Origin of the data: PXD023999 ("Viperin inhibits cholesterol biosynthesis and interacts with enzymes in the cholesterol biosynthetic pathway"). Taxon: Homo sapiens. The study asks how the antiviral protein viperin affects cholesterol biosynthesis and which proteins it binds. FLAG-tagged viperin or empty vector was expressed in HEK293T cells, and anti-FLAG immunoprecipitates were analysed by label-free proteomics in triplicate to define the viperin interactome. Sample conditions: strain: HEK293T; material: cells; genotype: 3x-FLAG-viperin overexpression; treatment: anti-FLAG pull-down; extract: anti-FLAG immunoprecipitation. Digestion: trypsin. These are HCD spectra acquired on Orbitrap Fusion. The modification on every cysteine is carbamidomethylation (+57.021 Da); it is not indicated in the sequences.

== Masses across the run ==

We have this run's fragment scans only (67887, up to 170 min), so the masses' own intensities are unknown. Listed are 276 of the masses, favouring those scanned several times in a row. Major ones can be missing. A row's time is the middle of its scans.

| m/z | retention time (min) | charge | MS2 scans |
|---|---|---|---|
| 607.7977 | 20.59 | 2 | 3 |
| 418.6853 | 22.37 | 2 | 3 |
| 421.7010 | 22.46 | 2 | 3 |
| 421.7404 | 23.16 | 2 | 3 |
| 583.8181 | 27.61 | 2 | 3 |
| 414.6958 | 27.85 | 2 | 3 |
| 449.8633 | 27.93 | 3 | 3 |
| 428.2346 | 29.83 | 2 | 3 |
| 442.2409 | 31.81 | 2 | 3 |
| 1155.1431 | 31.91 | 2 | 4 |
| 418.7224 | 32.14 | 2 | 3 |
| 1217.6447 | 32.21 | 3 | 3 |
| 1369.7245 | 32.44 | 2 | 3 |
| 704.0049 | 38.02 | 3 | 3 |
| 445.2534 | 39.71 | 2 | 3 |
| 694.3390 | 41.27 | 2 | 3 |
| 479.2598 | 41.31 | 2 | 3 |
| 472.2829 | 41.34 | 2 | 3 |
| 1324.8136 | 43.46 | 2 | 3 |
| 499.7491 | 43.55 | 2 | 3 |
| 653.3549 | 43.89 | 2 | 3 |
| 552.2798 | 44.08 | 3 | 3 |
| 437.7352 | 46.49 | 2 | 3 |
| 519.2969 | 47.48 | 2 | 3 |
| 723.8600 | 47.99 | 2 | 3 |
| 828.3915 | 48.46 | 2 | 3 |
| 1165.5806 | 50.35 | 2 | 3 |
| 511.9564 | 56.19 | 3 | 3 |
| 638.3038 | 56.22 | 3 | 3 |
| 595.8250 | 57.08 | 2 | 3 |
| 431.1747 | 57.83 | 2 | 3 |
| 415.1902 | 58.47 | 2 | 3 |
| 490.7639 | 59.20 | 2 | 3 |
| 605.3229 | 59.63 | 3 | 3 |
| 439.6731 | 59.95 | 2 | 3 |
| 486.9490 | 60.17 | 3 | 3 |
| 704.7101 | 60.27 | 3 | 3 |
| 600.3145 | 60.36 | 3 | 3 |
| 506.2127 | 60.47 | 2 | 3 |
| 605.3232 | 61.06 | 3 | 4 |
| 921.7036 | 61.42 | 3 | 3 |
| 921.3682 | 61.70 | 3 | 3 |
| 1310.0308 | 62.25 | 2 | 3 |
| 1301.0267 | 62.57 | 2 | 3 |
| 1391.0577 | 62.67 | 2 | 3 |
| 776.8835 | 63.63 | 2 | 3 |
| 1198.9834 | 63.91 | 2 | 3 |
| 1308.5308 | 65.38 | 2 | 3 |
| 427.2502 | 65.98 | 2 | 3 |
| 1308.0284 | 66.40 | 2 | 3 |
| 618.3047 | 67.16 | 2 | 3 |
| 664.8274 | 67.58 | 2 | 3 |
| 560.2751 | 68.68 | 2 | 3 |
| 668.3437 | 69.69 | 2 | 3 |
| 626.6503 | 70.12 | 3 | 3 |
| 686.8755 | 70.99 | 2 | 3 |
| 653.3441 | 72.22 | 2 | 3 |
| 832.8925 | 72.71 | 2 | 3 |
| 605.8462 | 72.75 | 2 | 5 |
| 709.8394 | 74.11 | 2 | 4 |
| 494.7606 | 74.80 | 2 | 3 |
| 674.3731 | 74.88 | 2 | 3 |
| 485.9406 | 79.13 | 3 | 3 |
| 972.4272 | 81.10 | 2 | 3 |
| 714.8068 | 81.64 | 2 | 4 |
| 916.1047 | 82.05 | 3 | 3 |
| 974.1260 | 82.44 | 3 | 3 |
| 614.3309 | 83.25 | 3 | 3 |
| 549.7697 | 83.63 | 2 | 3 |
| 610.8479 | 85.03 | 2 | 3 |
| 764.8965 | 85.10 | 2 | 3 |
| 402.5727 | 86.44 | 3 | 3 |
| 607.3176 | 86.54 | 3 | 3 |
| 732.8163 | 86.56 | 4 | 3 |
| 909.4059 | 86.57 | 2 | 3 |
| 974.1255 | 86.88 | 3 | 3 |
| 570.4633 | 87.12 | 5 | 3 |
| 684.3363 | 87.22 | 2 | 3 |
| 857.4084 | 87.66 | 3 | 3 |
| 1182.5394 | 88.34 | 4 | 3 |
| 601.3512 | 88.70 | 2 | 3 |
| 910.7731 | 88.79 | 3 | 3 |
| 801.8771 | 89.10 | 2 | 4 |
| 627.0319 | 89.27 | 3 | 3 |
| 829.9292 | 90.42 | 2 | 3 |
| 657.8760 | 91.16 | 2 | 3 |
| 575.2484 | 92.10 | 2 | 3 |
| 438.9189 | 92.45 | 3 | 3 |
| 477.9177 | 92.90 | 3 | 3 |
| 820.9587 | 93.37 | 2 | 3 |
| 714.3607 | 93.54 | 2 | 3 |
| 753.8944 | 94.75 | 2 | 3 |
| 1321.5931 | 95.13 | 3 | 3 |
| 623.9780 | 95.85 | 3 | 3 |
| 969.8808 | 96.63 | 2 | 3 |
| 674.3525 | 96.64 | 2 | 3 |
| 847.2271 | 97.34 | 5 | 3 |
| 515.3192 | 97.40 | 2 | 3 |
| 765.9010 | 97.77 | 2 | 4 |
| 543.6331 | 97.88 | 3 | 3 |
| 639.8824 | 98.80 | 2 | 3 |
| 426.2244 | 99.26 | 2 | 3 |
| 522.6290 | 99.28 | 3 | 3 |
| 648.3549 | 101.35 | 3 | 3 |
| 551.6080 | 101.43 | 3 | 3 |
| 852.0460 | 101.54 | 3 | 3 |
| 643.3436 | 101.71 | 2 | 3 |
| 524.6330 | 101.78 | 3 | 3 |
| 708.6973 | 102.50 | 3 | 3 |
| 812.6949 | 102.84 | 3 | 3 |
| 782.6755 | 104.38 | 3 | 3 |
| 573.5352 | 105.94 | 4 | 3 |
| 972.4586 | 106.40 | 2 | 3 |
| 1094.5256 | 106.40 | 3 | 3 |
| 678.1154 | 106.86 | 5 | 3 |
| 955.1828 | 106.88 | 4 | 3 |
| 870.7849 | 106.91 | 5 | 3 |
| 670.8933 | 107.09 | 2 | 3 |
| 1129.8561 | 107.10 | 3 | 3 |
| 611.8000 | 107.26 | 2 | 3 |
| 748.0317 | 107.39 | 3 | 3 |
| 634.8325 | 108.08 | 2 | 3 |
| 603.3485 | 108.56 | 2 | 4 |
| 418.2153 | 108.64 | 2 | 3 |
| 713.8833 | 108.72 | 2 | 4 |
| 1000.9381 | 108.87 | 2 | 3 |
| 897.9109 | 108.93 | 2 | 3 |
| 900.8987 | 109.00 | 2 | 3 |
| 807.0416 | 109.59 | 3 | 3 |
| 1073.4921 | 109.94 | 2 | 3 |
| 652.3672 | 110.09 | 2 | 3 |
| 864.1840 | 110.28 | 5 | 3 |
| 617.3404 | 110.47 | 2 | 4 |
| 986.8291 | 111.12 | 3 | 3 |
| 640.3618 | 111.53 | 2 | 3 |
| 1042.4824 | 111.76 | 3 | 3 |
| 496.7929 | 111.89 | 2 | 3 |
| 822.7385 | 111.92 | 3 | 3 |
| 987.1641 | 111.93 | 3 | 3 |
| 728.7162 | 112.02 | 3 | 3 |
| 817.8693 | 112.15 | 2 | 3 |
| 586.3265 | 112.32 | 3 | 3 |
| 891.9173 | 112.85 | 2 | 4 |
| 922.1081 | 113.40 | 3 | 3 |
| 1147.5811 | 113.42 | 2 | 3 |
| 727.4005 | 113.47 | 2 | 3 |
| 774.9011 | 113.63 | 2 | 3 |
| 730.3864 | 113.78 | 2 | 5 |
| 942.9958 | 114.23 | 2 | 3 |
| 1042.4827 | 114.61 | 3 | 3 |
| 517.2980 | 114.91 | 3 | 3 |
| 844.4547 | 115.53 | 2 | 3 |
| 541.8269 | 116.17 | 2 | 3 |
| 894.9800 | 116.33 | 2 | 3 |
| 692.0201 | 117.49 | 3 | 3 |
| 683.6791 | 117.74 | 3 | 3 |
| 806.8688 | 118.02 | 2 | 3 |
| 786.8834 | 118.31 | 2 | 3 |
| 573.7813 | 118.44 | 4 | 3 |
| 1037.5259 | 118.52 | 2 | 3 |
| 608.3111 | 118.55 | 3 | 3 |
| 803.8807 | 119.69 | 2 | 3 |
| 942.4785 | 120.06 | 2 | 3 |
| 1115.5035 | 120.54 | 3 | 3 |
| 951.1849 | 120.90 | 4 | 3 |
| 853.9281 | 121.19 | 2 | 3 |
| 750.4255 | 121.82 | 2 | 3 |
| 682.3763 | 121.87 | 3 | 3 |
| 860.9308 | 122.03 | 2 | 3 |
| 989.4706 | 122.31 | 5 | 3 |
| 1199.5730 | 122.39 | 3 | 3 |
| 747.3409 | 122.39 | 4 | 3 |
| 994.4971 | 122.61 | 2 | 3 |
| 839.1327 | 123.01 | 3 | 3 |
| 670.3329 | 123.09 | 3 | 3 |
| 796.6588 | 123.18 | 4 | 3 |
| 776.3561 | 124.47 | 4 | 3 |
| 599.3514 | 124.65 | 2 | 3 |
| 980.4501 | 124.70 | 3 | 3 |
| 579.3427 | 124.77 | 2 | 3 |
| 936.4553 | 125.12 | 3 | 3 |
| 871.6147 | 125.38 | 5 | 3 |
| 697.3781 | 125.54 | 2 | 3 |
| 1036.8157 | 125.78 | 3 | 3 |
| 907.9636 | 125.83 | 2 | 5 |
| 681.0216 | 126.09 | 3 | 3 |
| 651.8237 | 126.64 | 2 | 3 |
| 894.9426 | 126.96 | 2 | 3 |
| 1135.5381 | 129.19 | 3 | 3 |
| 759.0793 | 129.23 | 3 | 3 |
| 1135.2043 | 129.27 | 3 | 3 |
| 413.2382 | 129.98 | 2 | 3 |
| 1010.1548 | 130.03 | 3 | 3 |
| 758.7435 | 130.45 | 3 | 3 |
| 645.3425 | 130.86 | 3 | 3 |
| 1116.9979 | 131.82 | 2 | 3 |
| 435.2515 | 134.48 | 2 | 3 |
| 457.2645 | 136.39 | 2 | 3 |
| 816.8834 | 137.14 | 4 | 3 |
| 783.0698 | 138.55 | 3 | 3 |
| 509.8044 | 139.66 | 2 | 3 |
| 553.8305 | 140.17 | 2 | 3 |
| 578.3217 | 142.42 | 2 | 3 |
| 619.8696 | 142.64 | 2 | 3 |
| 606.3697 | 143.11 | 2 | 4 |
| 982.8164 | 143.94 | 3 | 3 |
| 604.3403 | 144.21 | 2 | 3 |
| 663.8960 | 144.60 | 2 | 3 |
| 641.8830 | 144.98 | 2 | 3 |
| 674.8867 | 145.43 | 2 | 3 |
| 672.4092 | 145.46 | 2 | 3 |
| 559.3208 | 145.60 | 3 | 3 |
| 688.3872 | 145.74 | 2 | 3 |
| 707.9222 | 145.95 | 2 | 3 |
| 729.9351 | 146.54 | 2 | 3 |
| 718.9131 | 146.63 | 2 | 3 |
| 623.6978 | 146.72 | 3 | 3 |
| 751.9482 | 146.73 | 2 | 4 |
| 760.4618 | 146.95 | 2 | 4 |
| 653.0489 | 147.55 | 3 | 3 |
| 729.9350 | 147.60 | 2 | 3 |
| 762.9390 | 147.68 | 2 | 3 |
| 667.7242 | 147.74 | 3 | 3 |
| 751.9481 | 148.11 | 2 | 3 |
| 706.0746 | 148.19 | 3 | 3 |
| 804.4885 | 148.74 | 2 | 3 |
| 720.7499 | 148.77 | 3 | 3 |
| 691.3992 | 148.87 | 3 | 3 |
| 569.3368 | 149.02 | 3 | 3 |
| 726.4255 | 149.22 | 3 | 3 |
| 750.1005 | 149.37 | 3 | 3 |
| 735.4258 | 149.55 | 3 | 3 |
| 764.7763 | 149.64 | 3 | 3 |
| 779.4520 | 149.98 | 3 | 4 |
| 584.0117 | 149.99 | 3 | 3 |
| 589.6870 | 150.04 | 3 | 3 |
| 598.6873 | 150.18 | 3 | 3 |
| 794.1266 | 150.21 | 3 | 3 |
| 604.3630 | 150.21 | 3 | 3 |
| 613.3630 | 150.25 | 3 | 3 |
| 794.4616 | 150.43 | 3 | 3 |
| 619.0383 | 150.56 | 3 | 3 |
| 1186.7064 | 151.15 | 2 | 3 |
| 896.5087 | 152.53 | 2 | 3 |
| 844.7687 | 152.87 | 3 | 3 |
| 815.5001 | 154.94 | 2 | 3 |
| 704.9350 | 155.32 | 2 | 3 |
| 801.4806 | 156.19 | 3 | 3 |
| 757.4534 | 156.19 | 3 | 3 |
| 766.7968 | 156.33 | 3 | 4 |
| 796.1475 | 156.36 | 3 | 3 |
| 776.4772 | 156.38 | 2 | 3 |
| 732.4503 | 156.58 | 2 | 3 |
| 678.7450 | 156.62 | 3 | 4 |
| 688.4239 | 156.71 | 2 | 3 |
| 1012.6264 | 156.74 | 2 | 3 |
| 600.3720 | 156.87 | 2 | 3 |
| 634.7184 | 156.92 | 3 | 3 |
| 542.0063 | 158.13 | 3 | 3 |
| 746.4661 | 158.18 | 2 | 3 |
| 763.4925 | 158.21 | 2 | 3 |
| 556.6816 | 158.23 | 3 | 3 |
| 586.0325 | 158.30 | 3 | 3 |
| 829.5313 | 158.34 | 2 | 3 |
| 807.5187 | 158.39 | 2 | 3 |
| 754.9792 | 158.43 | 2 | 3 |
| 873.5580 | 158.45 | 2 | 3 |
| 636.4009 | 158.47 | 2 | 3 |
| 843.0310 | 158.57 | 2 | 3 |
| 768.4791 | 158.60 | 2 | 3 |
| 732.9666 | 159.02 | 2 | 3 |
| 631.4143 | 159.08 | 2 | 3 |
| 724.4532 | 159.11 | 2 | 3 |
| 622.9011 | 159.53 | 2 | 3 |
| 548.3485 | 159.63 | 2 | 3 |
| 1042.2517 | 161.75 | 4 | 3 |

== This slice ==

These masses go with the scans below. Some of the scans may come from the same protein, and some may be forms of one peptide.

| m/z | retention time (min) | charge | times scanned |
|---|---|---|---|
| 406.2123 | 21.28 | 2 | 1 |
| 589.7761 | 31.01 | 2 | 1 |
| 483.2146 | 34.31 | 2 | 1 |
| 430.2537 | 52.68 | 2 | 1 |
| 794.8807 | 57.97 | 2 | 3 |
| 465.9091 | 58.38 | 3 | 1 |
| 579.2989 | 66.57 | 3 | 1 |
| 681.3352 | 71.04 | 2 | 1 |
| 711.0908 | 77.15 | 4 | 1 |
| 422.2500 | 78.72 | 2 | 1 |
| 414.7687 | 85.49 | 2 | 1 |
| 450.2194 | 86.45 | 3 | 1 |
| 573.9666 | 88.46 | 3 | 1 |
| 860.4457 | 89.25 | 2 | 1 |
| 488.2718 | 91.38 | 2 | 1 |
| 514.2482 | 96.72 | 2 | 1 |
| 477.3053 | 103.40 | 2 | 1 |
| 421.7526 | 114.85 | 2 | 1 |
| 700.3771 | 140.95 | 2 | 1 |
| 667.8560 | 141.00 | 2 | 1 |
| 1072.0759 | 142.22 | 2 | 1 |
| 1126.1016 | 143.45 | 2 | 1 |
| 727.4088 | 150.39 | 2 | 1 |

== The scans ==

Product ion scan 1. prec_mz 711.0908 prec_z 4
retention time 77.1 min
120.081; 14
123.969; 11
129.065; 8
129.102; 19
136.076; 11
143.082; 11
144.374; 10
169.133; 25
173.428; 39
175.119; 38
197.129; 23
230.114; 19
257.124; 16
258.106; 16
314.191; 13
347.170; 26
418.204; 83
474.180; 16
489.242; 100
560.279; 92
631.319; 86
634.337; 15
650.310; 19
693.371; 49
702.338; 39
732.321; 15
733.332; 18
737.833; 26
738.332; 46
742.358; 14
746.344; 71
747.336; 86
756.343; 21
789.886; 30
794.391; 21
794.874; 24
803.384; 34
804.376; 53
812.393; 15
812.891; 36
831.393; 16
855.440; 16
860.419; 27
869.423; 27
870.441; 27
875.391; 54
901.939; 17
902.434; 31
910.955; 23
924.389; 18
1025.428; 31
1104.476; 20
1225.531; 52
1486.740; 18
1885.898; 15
Peptide: QQMLHAQTFHSNSLLTQEDAAAAGDR picked at isotope +1 [favoured]; or QQMLHAQTFHSN[Deamidated]SLLTQEDAAAAGDR [outside chance]
Deamidation and a 13C precursor both add about 1 Da.
Fragments explained for the first candidate:
ion	m/z
y1	175.12
y3	347.17
y4	418.20
y5	489.24
y6	560.28
y7	631.32
y8	746.34
y9	875.39
y11	1104.48
b2	257.12
b14^2	812.39
y17-H2O^2	869.42
y18-NH3	1885.90
b13-NH3^2	747.34
b14-H2O^2	803.38
b15-NH3^2	860.42
b16-NH3^2	910.96
int AG	129.07
int AA	143.08
int QT	230.11
int TQED	474.18
immonium F	120.08
b14^2 13C	812.89

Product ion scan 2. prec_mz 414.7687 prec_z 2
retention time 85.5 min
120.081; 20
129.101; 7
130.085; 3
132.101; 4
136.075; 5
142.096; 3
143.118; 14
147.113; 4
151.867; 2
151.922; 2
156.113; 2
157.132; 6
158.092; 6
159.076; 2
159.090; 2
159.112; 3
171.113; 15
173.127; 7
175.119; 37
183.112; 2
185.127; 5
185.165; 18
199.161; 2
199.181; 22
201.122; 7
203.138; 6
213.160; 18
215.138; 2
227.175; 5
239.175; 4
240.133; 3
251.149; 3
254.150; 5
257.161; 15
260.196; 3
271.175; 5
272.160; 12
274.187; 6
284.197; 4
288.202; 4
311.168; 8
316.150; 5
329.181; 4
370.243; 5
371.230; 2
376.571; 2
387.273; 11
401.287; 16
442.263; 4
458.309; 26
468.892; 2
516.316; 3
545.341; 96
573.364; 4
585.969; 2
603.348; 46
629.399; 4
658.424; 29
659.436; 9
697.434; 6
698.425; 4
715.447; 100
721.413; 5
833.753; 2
Peptide: LGLSAIVR [secure]
Peaks accounted for:
ion	m/z
y1	175.12
y2	274.19
y3	387.27
y4	458.31
y5	545.34
y6	658.42
y7	715.45
b2	171.11
b3	284.20
b4	371.23
b5	442.26
y1-NH3	158.09
y2-NH3	257.16
y3-NH3	370.24
y7-H2O	697.43
y7-NH3	698.43
a2	143.12
int AI-CO	157.13
int SA	159.08
int LS-CO	173.13
int LS-H2O	183.11
int AI	185.13
int IV-CO	185.17
int LS	201.12
int IV	213.16
int LSA-H2O	254.15
int LSA	272.16
int GLSA	329.18

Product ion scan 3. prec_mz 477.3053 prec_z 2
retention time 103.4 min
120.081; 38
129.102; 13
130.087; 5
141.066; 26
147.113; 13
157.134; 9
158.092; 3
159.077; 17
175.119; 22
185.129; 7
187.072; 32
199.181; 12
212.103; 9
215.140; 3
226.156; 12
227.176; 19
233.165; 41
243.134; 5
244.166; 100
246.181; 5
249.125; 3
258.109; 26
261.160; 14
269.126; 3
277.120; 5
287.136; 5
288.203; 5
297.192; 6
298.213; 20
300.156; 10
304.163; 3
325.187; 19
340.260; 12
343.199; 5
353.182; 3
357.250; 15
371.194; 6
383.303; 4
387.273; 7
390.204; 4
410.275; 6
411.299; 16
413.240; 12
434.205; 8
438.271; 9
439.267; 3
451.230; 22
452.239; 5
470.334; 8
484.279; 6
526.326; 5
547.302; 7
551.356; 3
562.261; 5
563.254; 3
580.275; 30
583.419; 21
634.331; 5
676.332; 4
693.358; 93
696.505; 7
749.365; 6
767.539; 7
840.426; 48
Peptide: ADALLIIPK [secure]
Peaks accounted for:
ion	m/z
y1	147.11
y2	244.17
y3	357.25
y4	470.33
y5	583.42
y6	696.51
y7	767.54
b2	187.07
b3	258.11
b4	371.19
b5	484.28
y1-H2O	129.10
y1-NH3	130.09
y2-H2O	226.16
b4-H2O	353.18
a2	159.08
a4	343.20
int ALL	298.21
int DAL	300.16
int LLI	340.26
int ALLI	411.30
int DALL	413.24

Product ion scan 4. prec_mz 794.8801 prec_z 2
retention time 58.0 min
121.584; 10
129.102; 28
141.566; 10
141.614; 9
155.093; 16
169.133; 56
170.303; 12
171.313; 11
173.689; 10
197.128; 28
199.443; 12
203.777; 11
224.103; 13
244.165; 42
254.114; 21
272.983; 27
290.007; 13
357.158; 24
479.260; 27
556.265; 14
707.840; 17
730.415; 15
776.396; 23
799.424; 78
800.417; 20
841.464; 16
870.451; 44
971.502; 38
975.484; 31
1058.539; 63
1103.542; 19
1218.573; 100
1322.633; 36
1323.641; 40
Peptide: SSPVCSTAPVETEPK [secure]
Peaks accounted for:
ion	m/z
y2	244.17
y7	799.42
y8	870.45
y9	971.50
y10	1058.54
y11	1218.57
y13^2	707.84
y1-H2O	129.10
b3-H2O	254.11
int PV-CO	169.13
int PV	197.13
int PVC	357.16

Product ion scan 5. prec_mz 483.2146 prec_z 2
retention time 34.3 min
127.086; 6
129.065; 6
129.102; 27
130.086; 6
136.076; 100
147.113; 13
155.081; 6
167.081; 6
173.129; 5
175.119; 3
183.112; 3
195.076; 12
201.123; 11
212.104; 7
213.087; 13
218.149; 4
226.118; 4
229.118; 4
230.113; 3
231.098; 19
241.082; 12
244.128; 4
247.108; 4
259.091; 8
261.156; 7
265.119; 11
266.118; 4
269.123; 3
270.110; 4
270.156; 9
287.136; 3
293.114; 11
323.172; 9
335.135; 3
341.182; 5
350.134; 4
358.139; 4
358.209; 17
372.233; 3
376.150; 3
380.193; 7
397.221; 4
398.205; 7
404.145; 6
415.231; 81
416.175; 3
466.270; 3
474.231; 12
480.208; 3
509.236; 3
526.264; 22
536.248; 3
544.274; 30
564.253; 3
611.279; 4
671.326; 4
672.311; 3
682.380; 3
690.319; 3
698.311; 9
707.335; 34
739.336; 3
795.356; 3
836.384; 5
Peptide: EEYEGPNK [secure]
Peaks accounted for:
ion	m/z
y1	147.11
y2	261.16
y3	358.21
y4	415.23
y5	544.27
y6	707.34
y7	836.38
b2	259.09
y1-H2O	129.10
y1-NH3	130.09
y2-NH3	244.13
y3-NH3	341.18
y4-H2O	397.22
y4-NH3	398.21
y5-H2O	526.26
b2-H2O	241.08
b3-H2O	404.15
a2	231.10
int GP-CO	127.09
int GP	155.08
int PN	212.10
int EY-CO	265.12
int GPN	269.12
int EY	293.11
int YEG	350.13
immonium Y	136.08

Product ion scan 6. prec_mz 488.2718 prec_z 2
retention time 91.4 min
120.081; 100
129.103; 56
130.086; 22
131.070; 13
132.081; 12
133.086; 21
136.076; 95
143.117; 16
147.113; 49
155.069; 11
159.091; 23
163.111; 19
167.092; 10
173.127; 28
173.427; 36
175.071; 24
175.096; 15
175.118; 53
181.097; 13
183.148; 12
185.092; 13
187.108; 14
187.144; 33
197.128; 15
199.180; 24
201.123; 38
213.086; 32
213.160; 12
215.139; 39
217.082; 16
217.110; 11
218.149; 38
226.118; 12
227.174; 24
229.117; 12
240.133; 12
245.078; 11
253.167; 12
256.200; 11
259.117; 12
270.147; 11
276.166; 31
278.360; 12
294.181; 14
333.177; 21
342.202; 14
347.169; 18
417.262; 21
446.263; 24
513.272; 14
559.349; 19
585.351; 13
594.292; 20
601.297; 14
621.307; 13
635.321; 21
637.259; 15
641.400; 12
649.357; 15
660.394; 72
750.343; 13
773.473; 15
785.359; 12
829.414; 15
Peptide: DSITLLDAK [secure]
Peaks accounted for:
ion	m/z
y1	147.11
y2	218.15
y3	333.18
y4	446.26
y5	559.35
y6	660.39
y7	773.47
y1-H2O	129.10
y1-NH3	130.09
y2-NH3	201.12
a2	175.07
int LLD	342.20

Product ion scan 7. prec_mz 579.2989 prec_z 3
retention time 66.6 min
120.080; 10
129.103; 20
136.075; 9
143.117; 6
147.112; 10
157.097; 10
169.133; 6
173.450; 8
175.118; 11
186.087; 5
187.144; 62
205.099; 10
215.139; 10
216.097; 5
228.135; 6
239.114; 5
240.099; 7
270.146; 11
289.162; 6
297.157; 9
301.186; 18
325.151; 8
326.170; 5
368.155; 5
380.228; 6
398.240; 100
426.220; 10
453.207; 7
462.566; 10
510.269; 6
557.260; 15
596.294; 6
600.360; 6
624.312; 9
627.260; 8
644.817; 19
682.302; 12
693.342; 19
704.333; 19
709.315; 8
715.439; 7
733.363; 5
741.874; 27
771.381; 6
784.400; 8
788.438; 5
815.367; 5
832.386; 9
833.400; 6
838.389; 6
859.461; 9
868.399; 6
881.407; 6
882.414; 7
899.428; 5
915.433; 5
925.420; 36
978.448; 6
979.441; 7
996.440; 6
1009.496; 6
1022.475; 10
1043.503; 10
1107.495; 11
Peptide: TLQQQINHIM[Oxidation]DPPGK [probable]
Peaks accounted for:
ion	m/z
y1	147.11
y3	301.19
y4	398.24
b2	215.14
y1-H2O	129.10
y4-H2O	380.23
y11-H2O^2	624.31
b3-NH3	326.17
a2	187.14

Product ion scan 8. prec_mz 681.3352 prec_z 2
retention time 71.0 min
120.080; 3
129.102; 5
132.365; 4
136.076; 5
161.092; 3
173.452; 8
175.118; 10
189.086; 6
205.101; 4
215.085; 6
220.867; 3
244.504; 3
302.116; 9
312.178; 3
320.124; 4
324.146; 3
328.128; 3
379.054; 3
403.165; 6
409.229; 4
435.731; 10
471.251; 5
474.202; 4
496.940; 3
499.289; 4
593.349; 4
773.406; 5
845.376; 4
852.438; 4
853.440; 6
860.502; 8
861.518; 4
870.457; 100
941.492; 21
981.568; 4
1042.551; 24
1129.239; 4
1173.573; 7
Peptide: TSMTAPSNFLHR [secure]
Peaks accounted for:
ion	m/z
y1	175.12
y2	312.18
y6	773.41
y7	870.46
y7^2	435.73
y8	941.49
y8^2	471.25
y9	1042.55
y10	1173.57
b2	189.09
b3	320.12
y7-H2O	852.44
y7-NH3	853.44
b3-H2O	302.12
b4-H2O	403.17
b5-H2O	474.20
a2	161.09
immonium F	120.08

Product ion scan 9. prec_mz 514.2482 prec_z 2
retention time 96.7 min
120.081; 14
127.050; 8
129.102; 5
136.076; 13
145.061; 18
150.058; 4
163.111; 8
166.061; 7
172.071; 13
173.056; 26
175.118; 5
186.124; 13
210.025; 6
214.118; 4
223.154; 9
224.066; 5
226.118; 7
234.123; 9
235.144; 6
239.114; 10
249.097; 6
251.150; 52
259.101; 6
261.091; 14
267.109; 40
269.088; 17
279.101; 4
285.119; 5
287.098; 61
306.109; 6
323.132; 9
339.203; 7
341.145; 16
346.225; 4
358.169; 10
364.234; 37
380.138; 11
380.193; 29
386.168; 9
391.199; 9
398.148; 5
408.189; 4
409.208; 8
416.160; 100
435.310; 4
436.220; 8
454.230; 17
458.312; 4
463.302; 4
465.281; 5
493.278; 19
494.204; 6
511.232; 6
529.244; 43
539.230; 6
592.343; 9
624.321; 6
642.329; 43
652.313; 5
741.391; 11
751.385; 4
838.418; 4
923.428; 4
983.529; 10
Peptide: DGNVLLHEM [secure]
Peaks accounted for:
ion	m/z
y1	150.06
y2	279.10
y3	416.16
y4	529.24
y5	642.33
y6	741.39
b2	173.06
b3	287.10
b4	386.17
y2-H2O	261.09
y3-H2O	398.15
y4-H2O	511.23
y5-H2O	624.32
y7-NH3	838.42
b3-H2O	269.09
a2	145.06
a3	259.10
a4	358.17
int GN	172.07
int NV-CO	186.12
int NV	214.12
int LH-CO	223.15
int HE-CO	239.11
int HE-H2O	249.10
int LH	251.15
int HE	267.11
int LLH	364.23
int LHE	380.19
int VLLH	463.30
int LLHE	493.28

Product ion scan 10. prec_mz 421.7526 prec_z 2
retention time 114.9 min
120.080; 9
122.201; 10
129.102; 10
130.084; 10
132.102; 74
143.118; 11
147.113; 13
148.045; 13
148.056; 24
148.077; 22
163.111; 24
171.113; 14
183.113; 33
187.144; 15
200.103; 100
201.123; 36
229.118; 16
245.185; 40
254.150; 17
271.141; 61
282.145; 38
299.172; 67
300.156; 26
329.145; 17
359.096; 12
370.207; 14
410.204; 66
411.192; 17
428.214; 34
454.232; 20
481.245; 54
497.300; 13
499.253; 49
Peptide: EVAQAVLL [secure]
Peaks accounted for:
ion	m/z
y1	132.10
y2	245.19
b2	229.12
b3	300.16
b4	428.21
b5	499.25
b3-H2O	282.15
b4-H2O	410.20
b4-NH3	411.19
b5-H2O	481.25
a2	201.12
int VA-CO	143.12
int VA	171.11
int AQ	200.10
int AQA	271.14
int VAQ	299.17
int VAQA	370.21

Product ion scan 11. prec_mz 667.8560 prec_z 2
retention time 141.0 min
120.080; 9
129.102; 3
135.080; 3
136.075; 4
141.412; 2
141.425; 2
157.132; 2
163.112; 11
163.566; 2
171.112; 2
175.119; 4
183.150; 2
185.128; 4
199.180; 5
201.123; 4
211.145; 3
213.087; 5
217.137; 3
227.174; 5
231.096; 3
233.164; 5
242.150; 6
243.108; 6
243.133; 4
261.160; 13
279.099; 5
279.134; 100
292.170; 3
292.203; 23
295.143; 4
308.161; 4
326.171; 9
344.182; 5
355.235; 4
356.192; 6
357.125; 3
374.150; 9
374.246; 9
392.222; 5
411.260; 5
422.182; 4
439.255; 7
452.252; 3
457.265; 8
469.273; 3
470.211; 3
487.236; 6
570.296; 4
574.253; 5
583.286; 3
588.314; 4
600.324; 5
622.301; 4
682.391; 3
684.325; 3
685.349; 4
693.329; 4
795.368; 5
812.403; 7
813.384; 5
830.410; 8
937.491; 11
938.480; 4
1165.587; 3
Peptide: ETIIMNQILPY [secure]
Peaks accounted for:
ion	m/z
y2	279.13
y3	392.22
b2	231.10
b3	344.18
b4	457.27
b5	588.31
b7	830.41
b2-H2O	213.09
b3-H2O	326.17
b4-H2O	439.26
b5-H2O	570.30
b7-H2O	812.40
b7-NH3	813.38
int LP-CO	183.15
int II-CO	199.18
int LP	211.15
int II	227.17
int QI	242.15
int NQ	243.11
int QIL	355.24
int NQI	356.19
int MNQ	374.15
int IMNQ	487.24
immonium Y	136.08

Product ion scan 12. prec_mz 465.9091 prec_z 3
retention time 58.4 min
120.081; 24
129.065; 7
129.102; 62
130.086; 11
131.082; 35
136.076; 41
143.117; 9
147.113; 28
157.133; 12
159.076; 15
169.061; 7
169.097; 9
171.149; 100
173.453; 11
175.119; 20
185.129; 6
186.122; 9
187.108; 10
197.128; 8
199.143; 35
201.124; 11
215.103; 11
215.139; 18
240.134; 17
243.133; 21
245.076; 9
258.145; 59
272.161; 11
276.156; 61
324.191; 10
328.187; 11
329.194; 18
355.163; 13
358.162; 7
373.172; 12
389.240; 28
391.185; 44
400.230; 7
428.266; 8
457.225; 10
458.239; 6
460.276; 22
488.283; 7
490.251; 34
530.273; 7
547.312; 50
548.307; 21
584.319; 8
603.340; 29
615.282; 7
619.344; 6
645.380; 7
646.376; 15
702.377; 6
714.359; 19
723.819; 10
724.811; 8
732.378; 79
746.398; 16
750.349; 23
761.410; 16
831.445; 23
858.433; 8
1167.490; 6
Peptide: GKFNTSDVSAIEK [secure]
Peaks accounted for:
ion	m/z
y1	147.11
y2	276.16
y3	389.24
y4	460.28
y5	547.31
y6	646.38
y7	761.41
b2	186.12
b7	750.35
y1-H2O	129.10
y1-NH3	130.09
y2-H2O	258.15
b2-NH3	169.10
b5-H2O	530.27
int SAI	272.16
int DVSA	373.17
immonium F	120.08
Further peaks fit a co-eluting peptide: VVEIVDEK (2+, m/z 465.76): b2 199.14, b3 328.19, y3 391.19, y4 490.25, y5 603.34, y6 732.38, y7 831.45

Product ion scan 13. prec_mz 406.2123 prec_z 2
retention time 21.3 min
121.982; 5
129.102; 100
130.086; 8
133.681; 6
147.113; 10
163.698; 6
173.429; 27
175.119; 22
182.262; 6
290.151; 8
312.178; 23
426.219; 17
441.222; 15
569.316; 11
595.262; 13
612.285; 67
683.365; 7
Peptide: GANKEHR [probable]
Peaks accounted for:
ion	m/z
y1	175.12
y2	312.18
y3	441.22
y4	569.32
y5	683.37

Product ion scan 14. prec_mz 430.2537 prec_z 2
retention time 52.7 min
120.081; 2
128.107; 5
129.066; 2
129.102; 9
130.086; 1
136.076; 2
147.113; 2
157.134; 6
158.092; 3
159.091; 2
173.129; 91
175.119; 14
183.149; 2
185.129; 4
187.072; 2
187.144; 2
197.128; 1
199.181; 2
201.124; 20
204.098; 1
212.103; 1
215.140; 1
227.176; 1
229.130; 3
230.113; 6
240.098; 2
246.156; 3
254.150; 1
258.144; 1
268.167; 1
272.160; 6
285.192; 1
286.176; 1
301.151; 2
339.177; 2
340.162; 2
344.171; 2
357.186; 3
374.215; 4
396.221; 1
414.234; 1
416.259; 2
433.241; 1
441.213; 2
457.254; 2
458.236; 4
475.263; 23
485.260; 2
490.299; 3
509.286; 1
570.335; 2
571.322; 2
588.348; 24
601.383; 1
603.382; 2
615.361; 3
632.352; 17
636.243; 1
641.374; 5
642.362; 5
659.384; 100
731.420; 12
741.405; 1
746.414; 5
Peptide: SIALTQAR [secure]
Peaks accounted for:
ion	m/z
y1	175.12
y2	246.16
y3	374.22
y4	475.26
y5	588.35
y6	659.38
b2	201.12
b3	272.16
y1-NH3	158.09
y2-NH3	229.13
y3-NH3	357.19
y4-H2O	457.25
y4-NH3	458.24
y5-H2O	570.34
y5-NH3	571.32
y6-H2O	641.37
y6-NH3	642.36
b3-H2O	254.15
a2	173.13
int IA-CO	157.13
int IA	185.13
int LT-CO	187.14
int LT-H2O	197.13
int TQ-H2O	212.10
int LT	215.14
int TQ	230.11
int ALT-H2O	268.17
int ALT	286.18
int TQA	301.15
int ALTQ	414.23

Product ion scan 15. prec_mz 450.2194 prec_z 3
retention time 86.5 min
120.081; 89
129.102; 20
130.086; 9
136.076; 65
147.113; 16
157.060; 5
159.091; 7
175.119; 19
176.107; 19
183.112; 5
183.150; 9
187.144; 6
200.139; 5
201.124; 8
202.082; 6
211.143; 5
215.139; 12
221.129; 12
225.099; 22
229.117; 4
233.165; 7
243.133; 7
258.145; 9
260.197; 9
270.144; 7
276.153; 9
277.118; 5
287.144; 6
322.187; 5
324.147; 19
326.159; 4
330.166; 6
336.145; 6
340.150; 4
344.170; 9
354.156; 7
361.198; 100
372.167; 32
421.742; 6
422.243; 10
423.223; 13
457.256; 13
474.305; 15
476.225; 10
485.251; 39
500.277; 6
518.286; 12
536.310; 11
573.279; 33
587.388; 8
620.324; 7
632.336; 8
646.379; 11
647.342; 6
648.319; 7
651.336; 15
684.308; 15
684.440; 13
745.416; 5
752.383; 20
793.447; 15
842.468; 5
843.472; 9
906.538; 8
Peptide: HSFLYQPDWR [secure]
Peaks accounted for:
ion	m/z
y1	175.12
y2	361.20
y3	476.23
y4	573.28
y4^2	287.14
b2	225.10
b3	372.17
b4	485.25
b5	648.32
y5-NH3	684.31
b3-H2O	354.16
a3	344.17
a4	457.26
a5	620.32
immonium F	120.08
immonium Y	136.08
immonium W	159.09

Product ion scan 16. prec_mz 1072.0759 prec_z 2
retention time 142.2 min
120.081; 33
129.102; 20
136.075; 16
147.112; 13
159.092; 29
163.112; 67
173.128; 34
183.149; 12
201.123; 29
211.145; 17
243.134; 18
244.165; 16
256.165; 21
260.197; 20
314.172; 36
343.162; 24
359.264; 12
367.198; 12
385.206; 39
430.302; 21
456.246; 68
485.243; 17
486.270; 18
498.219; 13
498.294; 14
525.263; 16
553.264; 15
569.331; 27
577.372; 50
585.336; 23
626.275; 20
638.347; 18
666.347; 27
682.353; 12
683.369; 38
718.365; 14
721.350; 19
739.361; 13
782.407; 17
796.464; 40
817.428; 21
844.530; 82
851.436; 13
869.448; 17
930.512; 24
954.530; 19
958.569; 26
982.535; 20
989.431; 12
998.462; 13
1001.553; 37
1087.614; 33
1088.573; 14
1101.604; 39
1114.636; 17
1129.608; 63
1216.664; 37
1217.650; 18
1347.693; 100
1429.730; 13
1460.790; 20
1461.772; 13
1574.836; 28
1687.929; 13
Peptide: AAIEALNIMEENPGIFAVLK [secure]
Peaks accounted for:
ion	m/z
y1	147.11
y2	260.20
y3	359.26
y4	430.30
y5	577.37
y8	844.53
y9	958.57
y10	1087.61
y11	1216.66
y12	1347.69
y13	1460.79
y14	1574.84
y15	1687.93
b3	256.17
b4	385.21
b5	456.25
b6	569.33
b7	683.37
b8	796.46
y1-H2O	129.10
b4-H2O	367.20
b7-NH3	666.35
int IE	243.13
int AIE	314.17
int PGIFA	486.27
int PGIFAV	585.34
immonium F	120.08

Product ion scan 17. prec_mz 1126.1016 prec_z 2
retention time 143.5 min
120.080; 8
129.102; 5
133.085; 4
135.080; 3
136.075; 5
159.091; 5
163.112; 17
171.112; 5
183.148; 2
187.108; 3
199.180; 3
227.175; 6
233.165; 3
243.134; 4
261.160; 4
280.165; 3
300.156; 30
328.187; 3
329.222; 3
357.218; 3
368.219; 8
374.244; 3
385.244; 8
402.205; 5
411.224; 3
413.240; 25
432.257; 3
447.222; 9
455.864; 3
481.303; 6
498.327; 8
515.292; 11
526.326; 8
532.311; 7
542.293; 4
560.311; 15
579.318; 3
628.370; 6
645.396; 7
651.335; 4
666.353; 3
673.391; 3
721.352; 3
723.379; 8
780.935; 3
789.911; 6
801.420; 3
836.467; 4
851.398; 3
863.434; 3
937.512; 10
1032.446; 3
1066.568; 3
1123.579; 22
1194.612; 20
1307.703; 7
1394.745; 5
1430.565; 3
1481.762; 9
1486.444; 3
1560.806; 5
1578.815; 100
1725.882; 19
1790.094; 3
Peptide: LGELLFPSSLAGETLGSFSGLR [secure]
Peaks accounted for:
ion	m/z
y4	432.26
y5	579.32
y6	666.35
y7	723.38
y8	836.47
y9	937.51
y10	1066.57
y11	1123.58
y12	1194.61
y13	1307.70
y14	1394.75
y15	1481.76
y16	1578.82
y16^2	789.91
y17	1725.88
y17^2	863.43
b2	171.11
b3	300.16
b4	413.24
b5	526.33
b6	673.39
y16-H2O	1560.81
a4	385.24
a5	498.33
a6	645.40
int LL-CO	199.18
int LL	227.18
int LF-CO	233.17
int EL	243.13
int LF	261.16
int LLF	374.24
immonium F	120.08

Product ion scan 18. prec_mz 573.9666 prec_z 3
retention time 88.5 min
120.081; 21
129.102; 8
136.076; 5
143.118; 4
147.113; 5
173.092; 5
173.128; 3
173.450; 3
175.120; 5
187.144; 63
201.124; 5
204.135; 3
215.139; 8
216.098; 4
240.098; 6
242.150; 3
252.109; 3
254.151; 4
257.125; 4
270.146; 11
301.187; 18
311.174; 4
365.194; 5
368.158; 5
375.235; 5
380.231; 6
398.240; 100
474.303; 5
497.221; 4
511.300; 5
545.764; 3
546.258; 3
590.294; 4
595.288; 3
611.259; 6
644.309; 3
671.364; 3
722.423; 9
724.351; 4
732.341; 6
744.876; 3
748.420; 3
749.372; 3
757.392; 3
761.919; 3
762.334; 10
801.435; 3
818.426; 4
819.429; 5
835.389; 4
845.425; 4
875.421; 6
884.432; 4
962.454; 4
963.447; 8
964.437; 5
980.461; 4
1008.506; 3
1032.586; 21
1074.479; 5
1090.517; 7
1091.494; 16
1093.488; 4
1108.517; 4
Against scan 7, the neutral mass is about 16.00 Da lighter. Shared peaks include that scan's b2, y1, y3 and y4.
Peptide: TLQQQINHIMDPPGK [secure]
Peaks accounted for:
ion	m/z
y1	147.11
y2	204.14
y3	301.19
y4	398.24
y6	644.31
y7	757.39
b2	215.14
y1-H2O	129.10
y4-H2O	380.23
a2	187.14
int LQ	242.15
int NH	252.11
int QQ	257.13
int INH	365.19
int HIMD	497.22

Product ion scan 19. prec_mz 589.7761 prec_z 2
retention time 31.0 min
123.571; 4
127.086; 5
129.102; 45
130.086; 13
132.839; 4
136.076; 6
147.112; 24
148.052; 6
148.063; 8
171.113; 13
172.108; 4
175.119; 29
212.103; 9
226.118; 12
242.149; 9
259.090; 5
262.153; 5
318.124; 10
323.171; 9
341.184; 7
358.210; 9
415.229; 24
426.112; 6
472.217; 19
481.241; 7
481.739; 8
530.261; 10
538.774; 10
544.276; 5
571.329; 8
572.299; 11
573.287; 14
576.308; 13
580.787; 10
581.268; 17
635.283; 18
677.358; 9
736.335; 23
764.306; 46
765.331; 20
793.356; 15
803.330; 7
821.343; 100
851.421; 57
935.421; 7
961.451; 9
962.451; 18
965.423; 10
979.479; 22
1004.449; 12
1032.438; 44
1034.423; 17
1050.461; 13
Relative to scan 5, this peptide measures about 213.12 Da heavier. Shared peaks include scan 5's y1, y3, y4 and y5. Shifted by that mass: that scan's b2 to 472.22 (b4 here).
Peptide: GREEYEGPNK [secure]
Peaks accounted for:
ion	m/z
y1	147.11
y3	358.21
y4	415.23
y5	544.28
y8	965.42
b4	472.22
b5	635.28
b6	764.31
b7	821.34
b9	1032.44
y1-H2O	129.10
y1-NH3	130.09
y3-NH3	341.18
b7-H2O	803.33
a9	1004.45
parent-NH3^2	581.27
int PN	212.10
immonium Y	136.08
Further peaks fit a co-eluting peptide: TPQSSTSSVQR (2+, m/z 589.29): y1 175.12, y5 576.31, y6 677.36, y8 851.42, y9 979.48

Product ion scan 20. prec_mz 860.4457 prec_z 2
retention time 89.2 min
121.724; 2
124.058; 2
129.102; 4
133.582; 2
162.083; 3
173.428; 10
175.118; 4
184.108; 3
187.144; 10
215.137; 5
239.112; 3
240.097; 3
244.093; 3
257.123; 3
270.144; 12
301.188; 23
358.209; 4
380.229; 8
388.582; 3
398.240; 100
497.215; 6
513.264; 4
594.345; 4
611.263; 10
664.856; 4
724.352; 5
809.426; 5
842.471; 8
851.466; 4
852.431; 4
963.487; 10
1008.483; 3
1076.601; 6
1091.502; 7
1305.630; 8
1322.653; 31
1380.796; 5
The same neutral mass as scan 18, at another charge. Recurring here: scan 18's b2, y3 and y4.
Peptide: TLQQQINHIMDPPGK [secure]
Peaks accounted for:
ion	m/z
y3	301.19
y4	398.24
y5	513.26
y9	1008.48
b2	215.14
b8	963.49
b9	1076.60
b11	1322.65
y1-H2O	129.10
y4-H2O	380.23
b7-NH3	809.43
b11-NH3	1305.63
a2	187.14
int QQ	257.12
int HIMD	497.22

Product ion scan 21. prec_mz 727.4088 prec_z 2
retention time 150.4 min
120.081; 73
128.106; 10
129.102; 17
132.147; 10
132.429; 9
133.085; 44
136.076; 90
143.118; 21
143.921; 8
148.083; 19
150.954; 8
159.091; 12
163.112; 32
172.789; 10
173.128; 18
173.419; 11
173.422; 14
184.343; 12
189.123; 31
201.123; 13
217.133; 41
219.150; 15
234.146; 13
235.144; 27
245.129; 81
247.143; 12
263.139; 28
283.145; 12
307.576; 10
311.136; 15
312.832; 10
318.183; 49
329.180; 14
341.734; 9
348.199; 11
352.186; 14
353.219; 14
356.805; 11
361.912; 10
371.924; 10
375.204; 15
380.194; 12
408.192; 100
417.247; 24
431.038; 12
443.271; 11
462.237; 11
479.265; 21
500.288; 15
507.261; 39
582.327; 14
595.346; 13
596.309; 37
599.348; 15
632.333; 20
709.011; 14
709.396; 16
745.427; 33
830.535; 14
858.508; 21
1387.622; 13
Peptide: GIFVQSLIPFYVA [secure]
Peaks accounted for:
ion	m/z
y2	189.12
y3	352.19
y5	596.31
y6	709.40
b3	318.18
b4	417.25
b6	632.33
b7	745.43
b8	858.51
a2	143.12
int QSL	329.18
int FVQ	375.20
int PFY	408.19
int FVQS	462.24
int PFYV	507.26
immonium F	120.08
immonium Y	136.08

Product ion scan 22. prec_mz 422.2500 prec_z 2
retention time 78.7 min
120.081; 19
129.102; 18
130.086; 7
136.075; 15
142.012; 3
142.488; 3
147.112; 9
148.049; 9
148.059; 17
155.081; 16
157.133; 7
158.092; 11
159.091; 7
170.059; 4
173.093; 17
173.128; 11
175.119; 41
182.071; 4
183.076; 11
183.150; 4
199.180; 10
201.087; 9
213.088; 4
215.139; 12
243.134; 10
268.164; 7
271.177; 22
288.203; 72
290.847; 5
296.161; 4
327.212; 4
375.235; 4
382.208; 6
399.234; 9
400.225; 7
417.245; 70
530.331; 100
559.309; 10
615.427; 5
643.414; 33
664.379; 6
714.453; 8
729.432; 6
Peptide: EAIIELR [secure]
Peaks accounted for:
ion	m/z
y1	175.12
y2	288.20
y3	417.25
y4	530.33
y5	643.41
y6	714.45
b2	201.09
y1-NH3	158.09
y2-NH3	271.18
y3-H2O	399.23
b2-H2O	183.08
b3-H2O	296.16
a2	173.09
int IE-CO	215.14
int IE	243.13

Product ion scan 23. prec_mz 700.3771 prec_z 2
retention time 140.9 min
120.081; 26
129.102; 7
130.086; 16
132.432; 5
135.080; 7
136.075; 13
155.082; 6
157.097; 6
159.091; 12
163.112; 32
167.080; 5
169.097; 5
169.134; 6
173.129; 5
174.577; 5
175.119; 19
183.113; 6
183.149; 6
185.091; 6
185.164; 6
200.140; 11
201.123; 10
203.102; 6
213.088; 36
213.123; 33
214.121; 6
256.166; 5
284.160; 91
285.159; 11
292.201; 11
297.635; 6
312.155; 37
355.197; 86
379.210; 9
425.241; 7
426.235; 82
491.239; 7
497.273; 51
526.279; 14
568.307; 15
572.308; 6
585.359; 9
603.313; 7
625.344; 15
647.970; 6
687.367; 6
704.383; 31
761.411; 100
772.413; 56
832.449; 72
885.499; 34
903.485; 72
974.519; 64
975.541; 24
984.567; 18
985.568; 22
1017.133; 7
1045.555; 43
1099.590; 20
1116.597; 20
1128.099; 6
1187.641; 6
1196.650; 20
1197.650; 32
Peptide: [Acetyl]-AVAAAAAAGPVFWR [secure]
Peaks accounted for:
ion	m/z
y1	175.12
y5	704.38
y6	761.41
y7	832.45
y8	903.49
y9	974.52
y10	1045.56
y11	1116.60
y12	1187.64
b2	213.12
b3	284.16
b4	355.20
b5	426.24
b6	497.27
b7	568.31
y3-NH3	491.24
y5-NH3	687.37
a3	256.17
int GP	155.08
immonium F	120.08
immonium W	159.09

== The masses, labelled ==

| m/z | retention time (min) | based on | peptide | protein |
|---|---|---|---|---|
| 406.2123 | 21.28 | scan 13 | GANKEHR | - |
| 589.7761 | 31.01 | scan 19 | GREEYEGPNK | SFPQ |
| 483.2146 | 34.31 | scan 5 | EEYEGPNK | SFPQ |
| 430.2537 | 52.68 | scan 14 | SIALTQAR | SPTLC1 |
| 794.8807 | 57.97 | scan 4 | SSPVCSTAPVETEPK | ATG2B |
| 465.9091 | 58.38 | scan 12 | GKFNTSDVSAIEK | HK1 |
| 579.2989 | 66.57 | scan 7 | TLQQQINHIM[Oxidation]DPPGK | TAMM41 |
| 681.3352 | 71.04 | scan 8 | TSMTAPSNFLHR | HSDL1 |
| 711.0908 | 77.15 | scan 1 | QQMLHAQTFHSNSLLTQEDAAAAGDR picked at isotope +1 (uncertain) | PGS1 |
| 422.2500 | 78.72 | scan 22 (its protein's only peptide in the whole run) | EAIIELR | RALBP1 (rests on one peptide) |
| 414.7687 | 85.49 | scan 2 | LGLSAIVR | TAMM41 |
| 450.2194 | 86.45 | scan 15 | HSFLYQPDWR | FDFT1 |
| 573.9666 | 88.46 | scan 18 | TLQQQINHIMDPPGK | TAMM41 |
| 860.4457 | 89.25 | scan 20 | TLQQQINHIMDPPGK | TAMM41 |
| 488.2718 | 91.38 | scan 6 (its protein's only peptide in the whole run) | DSITLLDAK | MTBP (rests on one peptide) |
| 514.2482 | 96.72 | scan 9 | DGNVLLHEM | CCT6A |
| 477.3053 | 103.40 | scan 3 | ADALLIIPK | CCT6A (or a close relative) |
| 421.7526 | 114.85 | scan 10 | EVAQAVLL | SPTLC1 |
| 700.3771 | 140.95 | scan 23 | [Acetyl]-AVAAAAAAGPVFWR | PGS1 |
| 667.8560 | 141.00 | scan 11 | ETIIMNQILPY | PPP2R1B |
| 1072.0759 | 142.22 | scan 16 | AAIEALNIMEENPGIFAVLK | SPTLC1 |
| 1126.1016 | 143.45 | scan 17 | LGELLFPSSLAGETLGSFSGLR | NUP214 |
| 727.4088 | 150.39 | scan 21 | GIFVQSLIPFYVA | HSDL1 |

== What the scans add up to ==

- Scans 1 and 23: 2 peptides of CDP-diacylglycerol--glycerol-3-phosphate 3-phosphatidyltransferase, mitochondrial (PGS1, Q32NB8). These scans cover residues 2-15 and 318-343 of its 556 residues.
- Scans 2, 7, 18 and 20: 2 peptides of Phosphatidate cytidylyltransferase, mitochondrial (TAMM41, Q96BW9). These scans cover residues 254-268 and 291-298 of its 452 residues.
- Scans 3 and 9: 2 peptides of T-complex protein 1 subunit zeta (CCT6A, P40227). These scans cover residues 59-67 and 441-449 of its 531 residues. 1 of the peptides could also come from a close relative.
- Scans 5 and 19: 2 peptides of Splicing factor, proline- and glutamine-rich (SFPQ, P23246). These scans cover residues 694-703 of its 707 residues.
- Scans 8 and 21: 2 peptides of Inactive hydroxysteroid dehydrogenase-like protein 1 (HSDL1, Q3SXM5). These scans cover residues 240-264 of its 330 residues.
- Scans 10, 14 and 16: 3 peptides of Serine palmitoyltransferase 1 (SPTLC1, O15269). These scans cover residues 348-367, 423-430 and 466-473 of its 473 residues.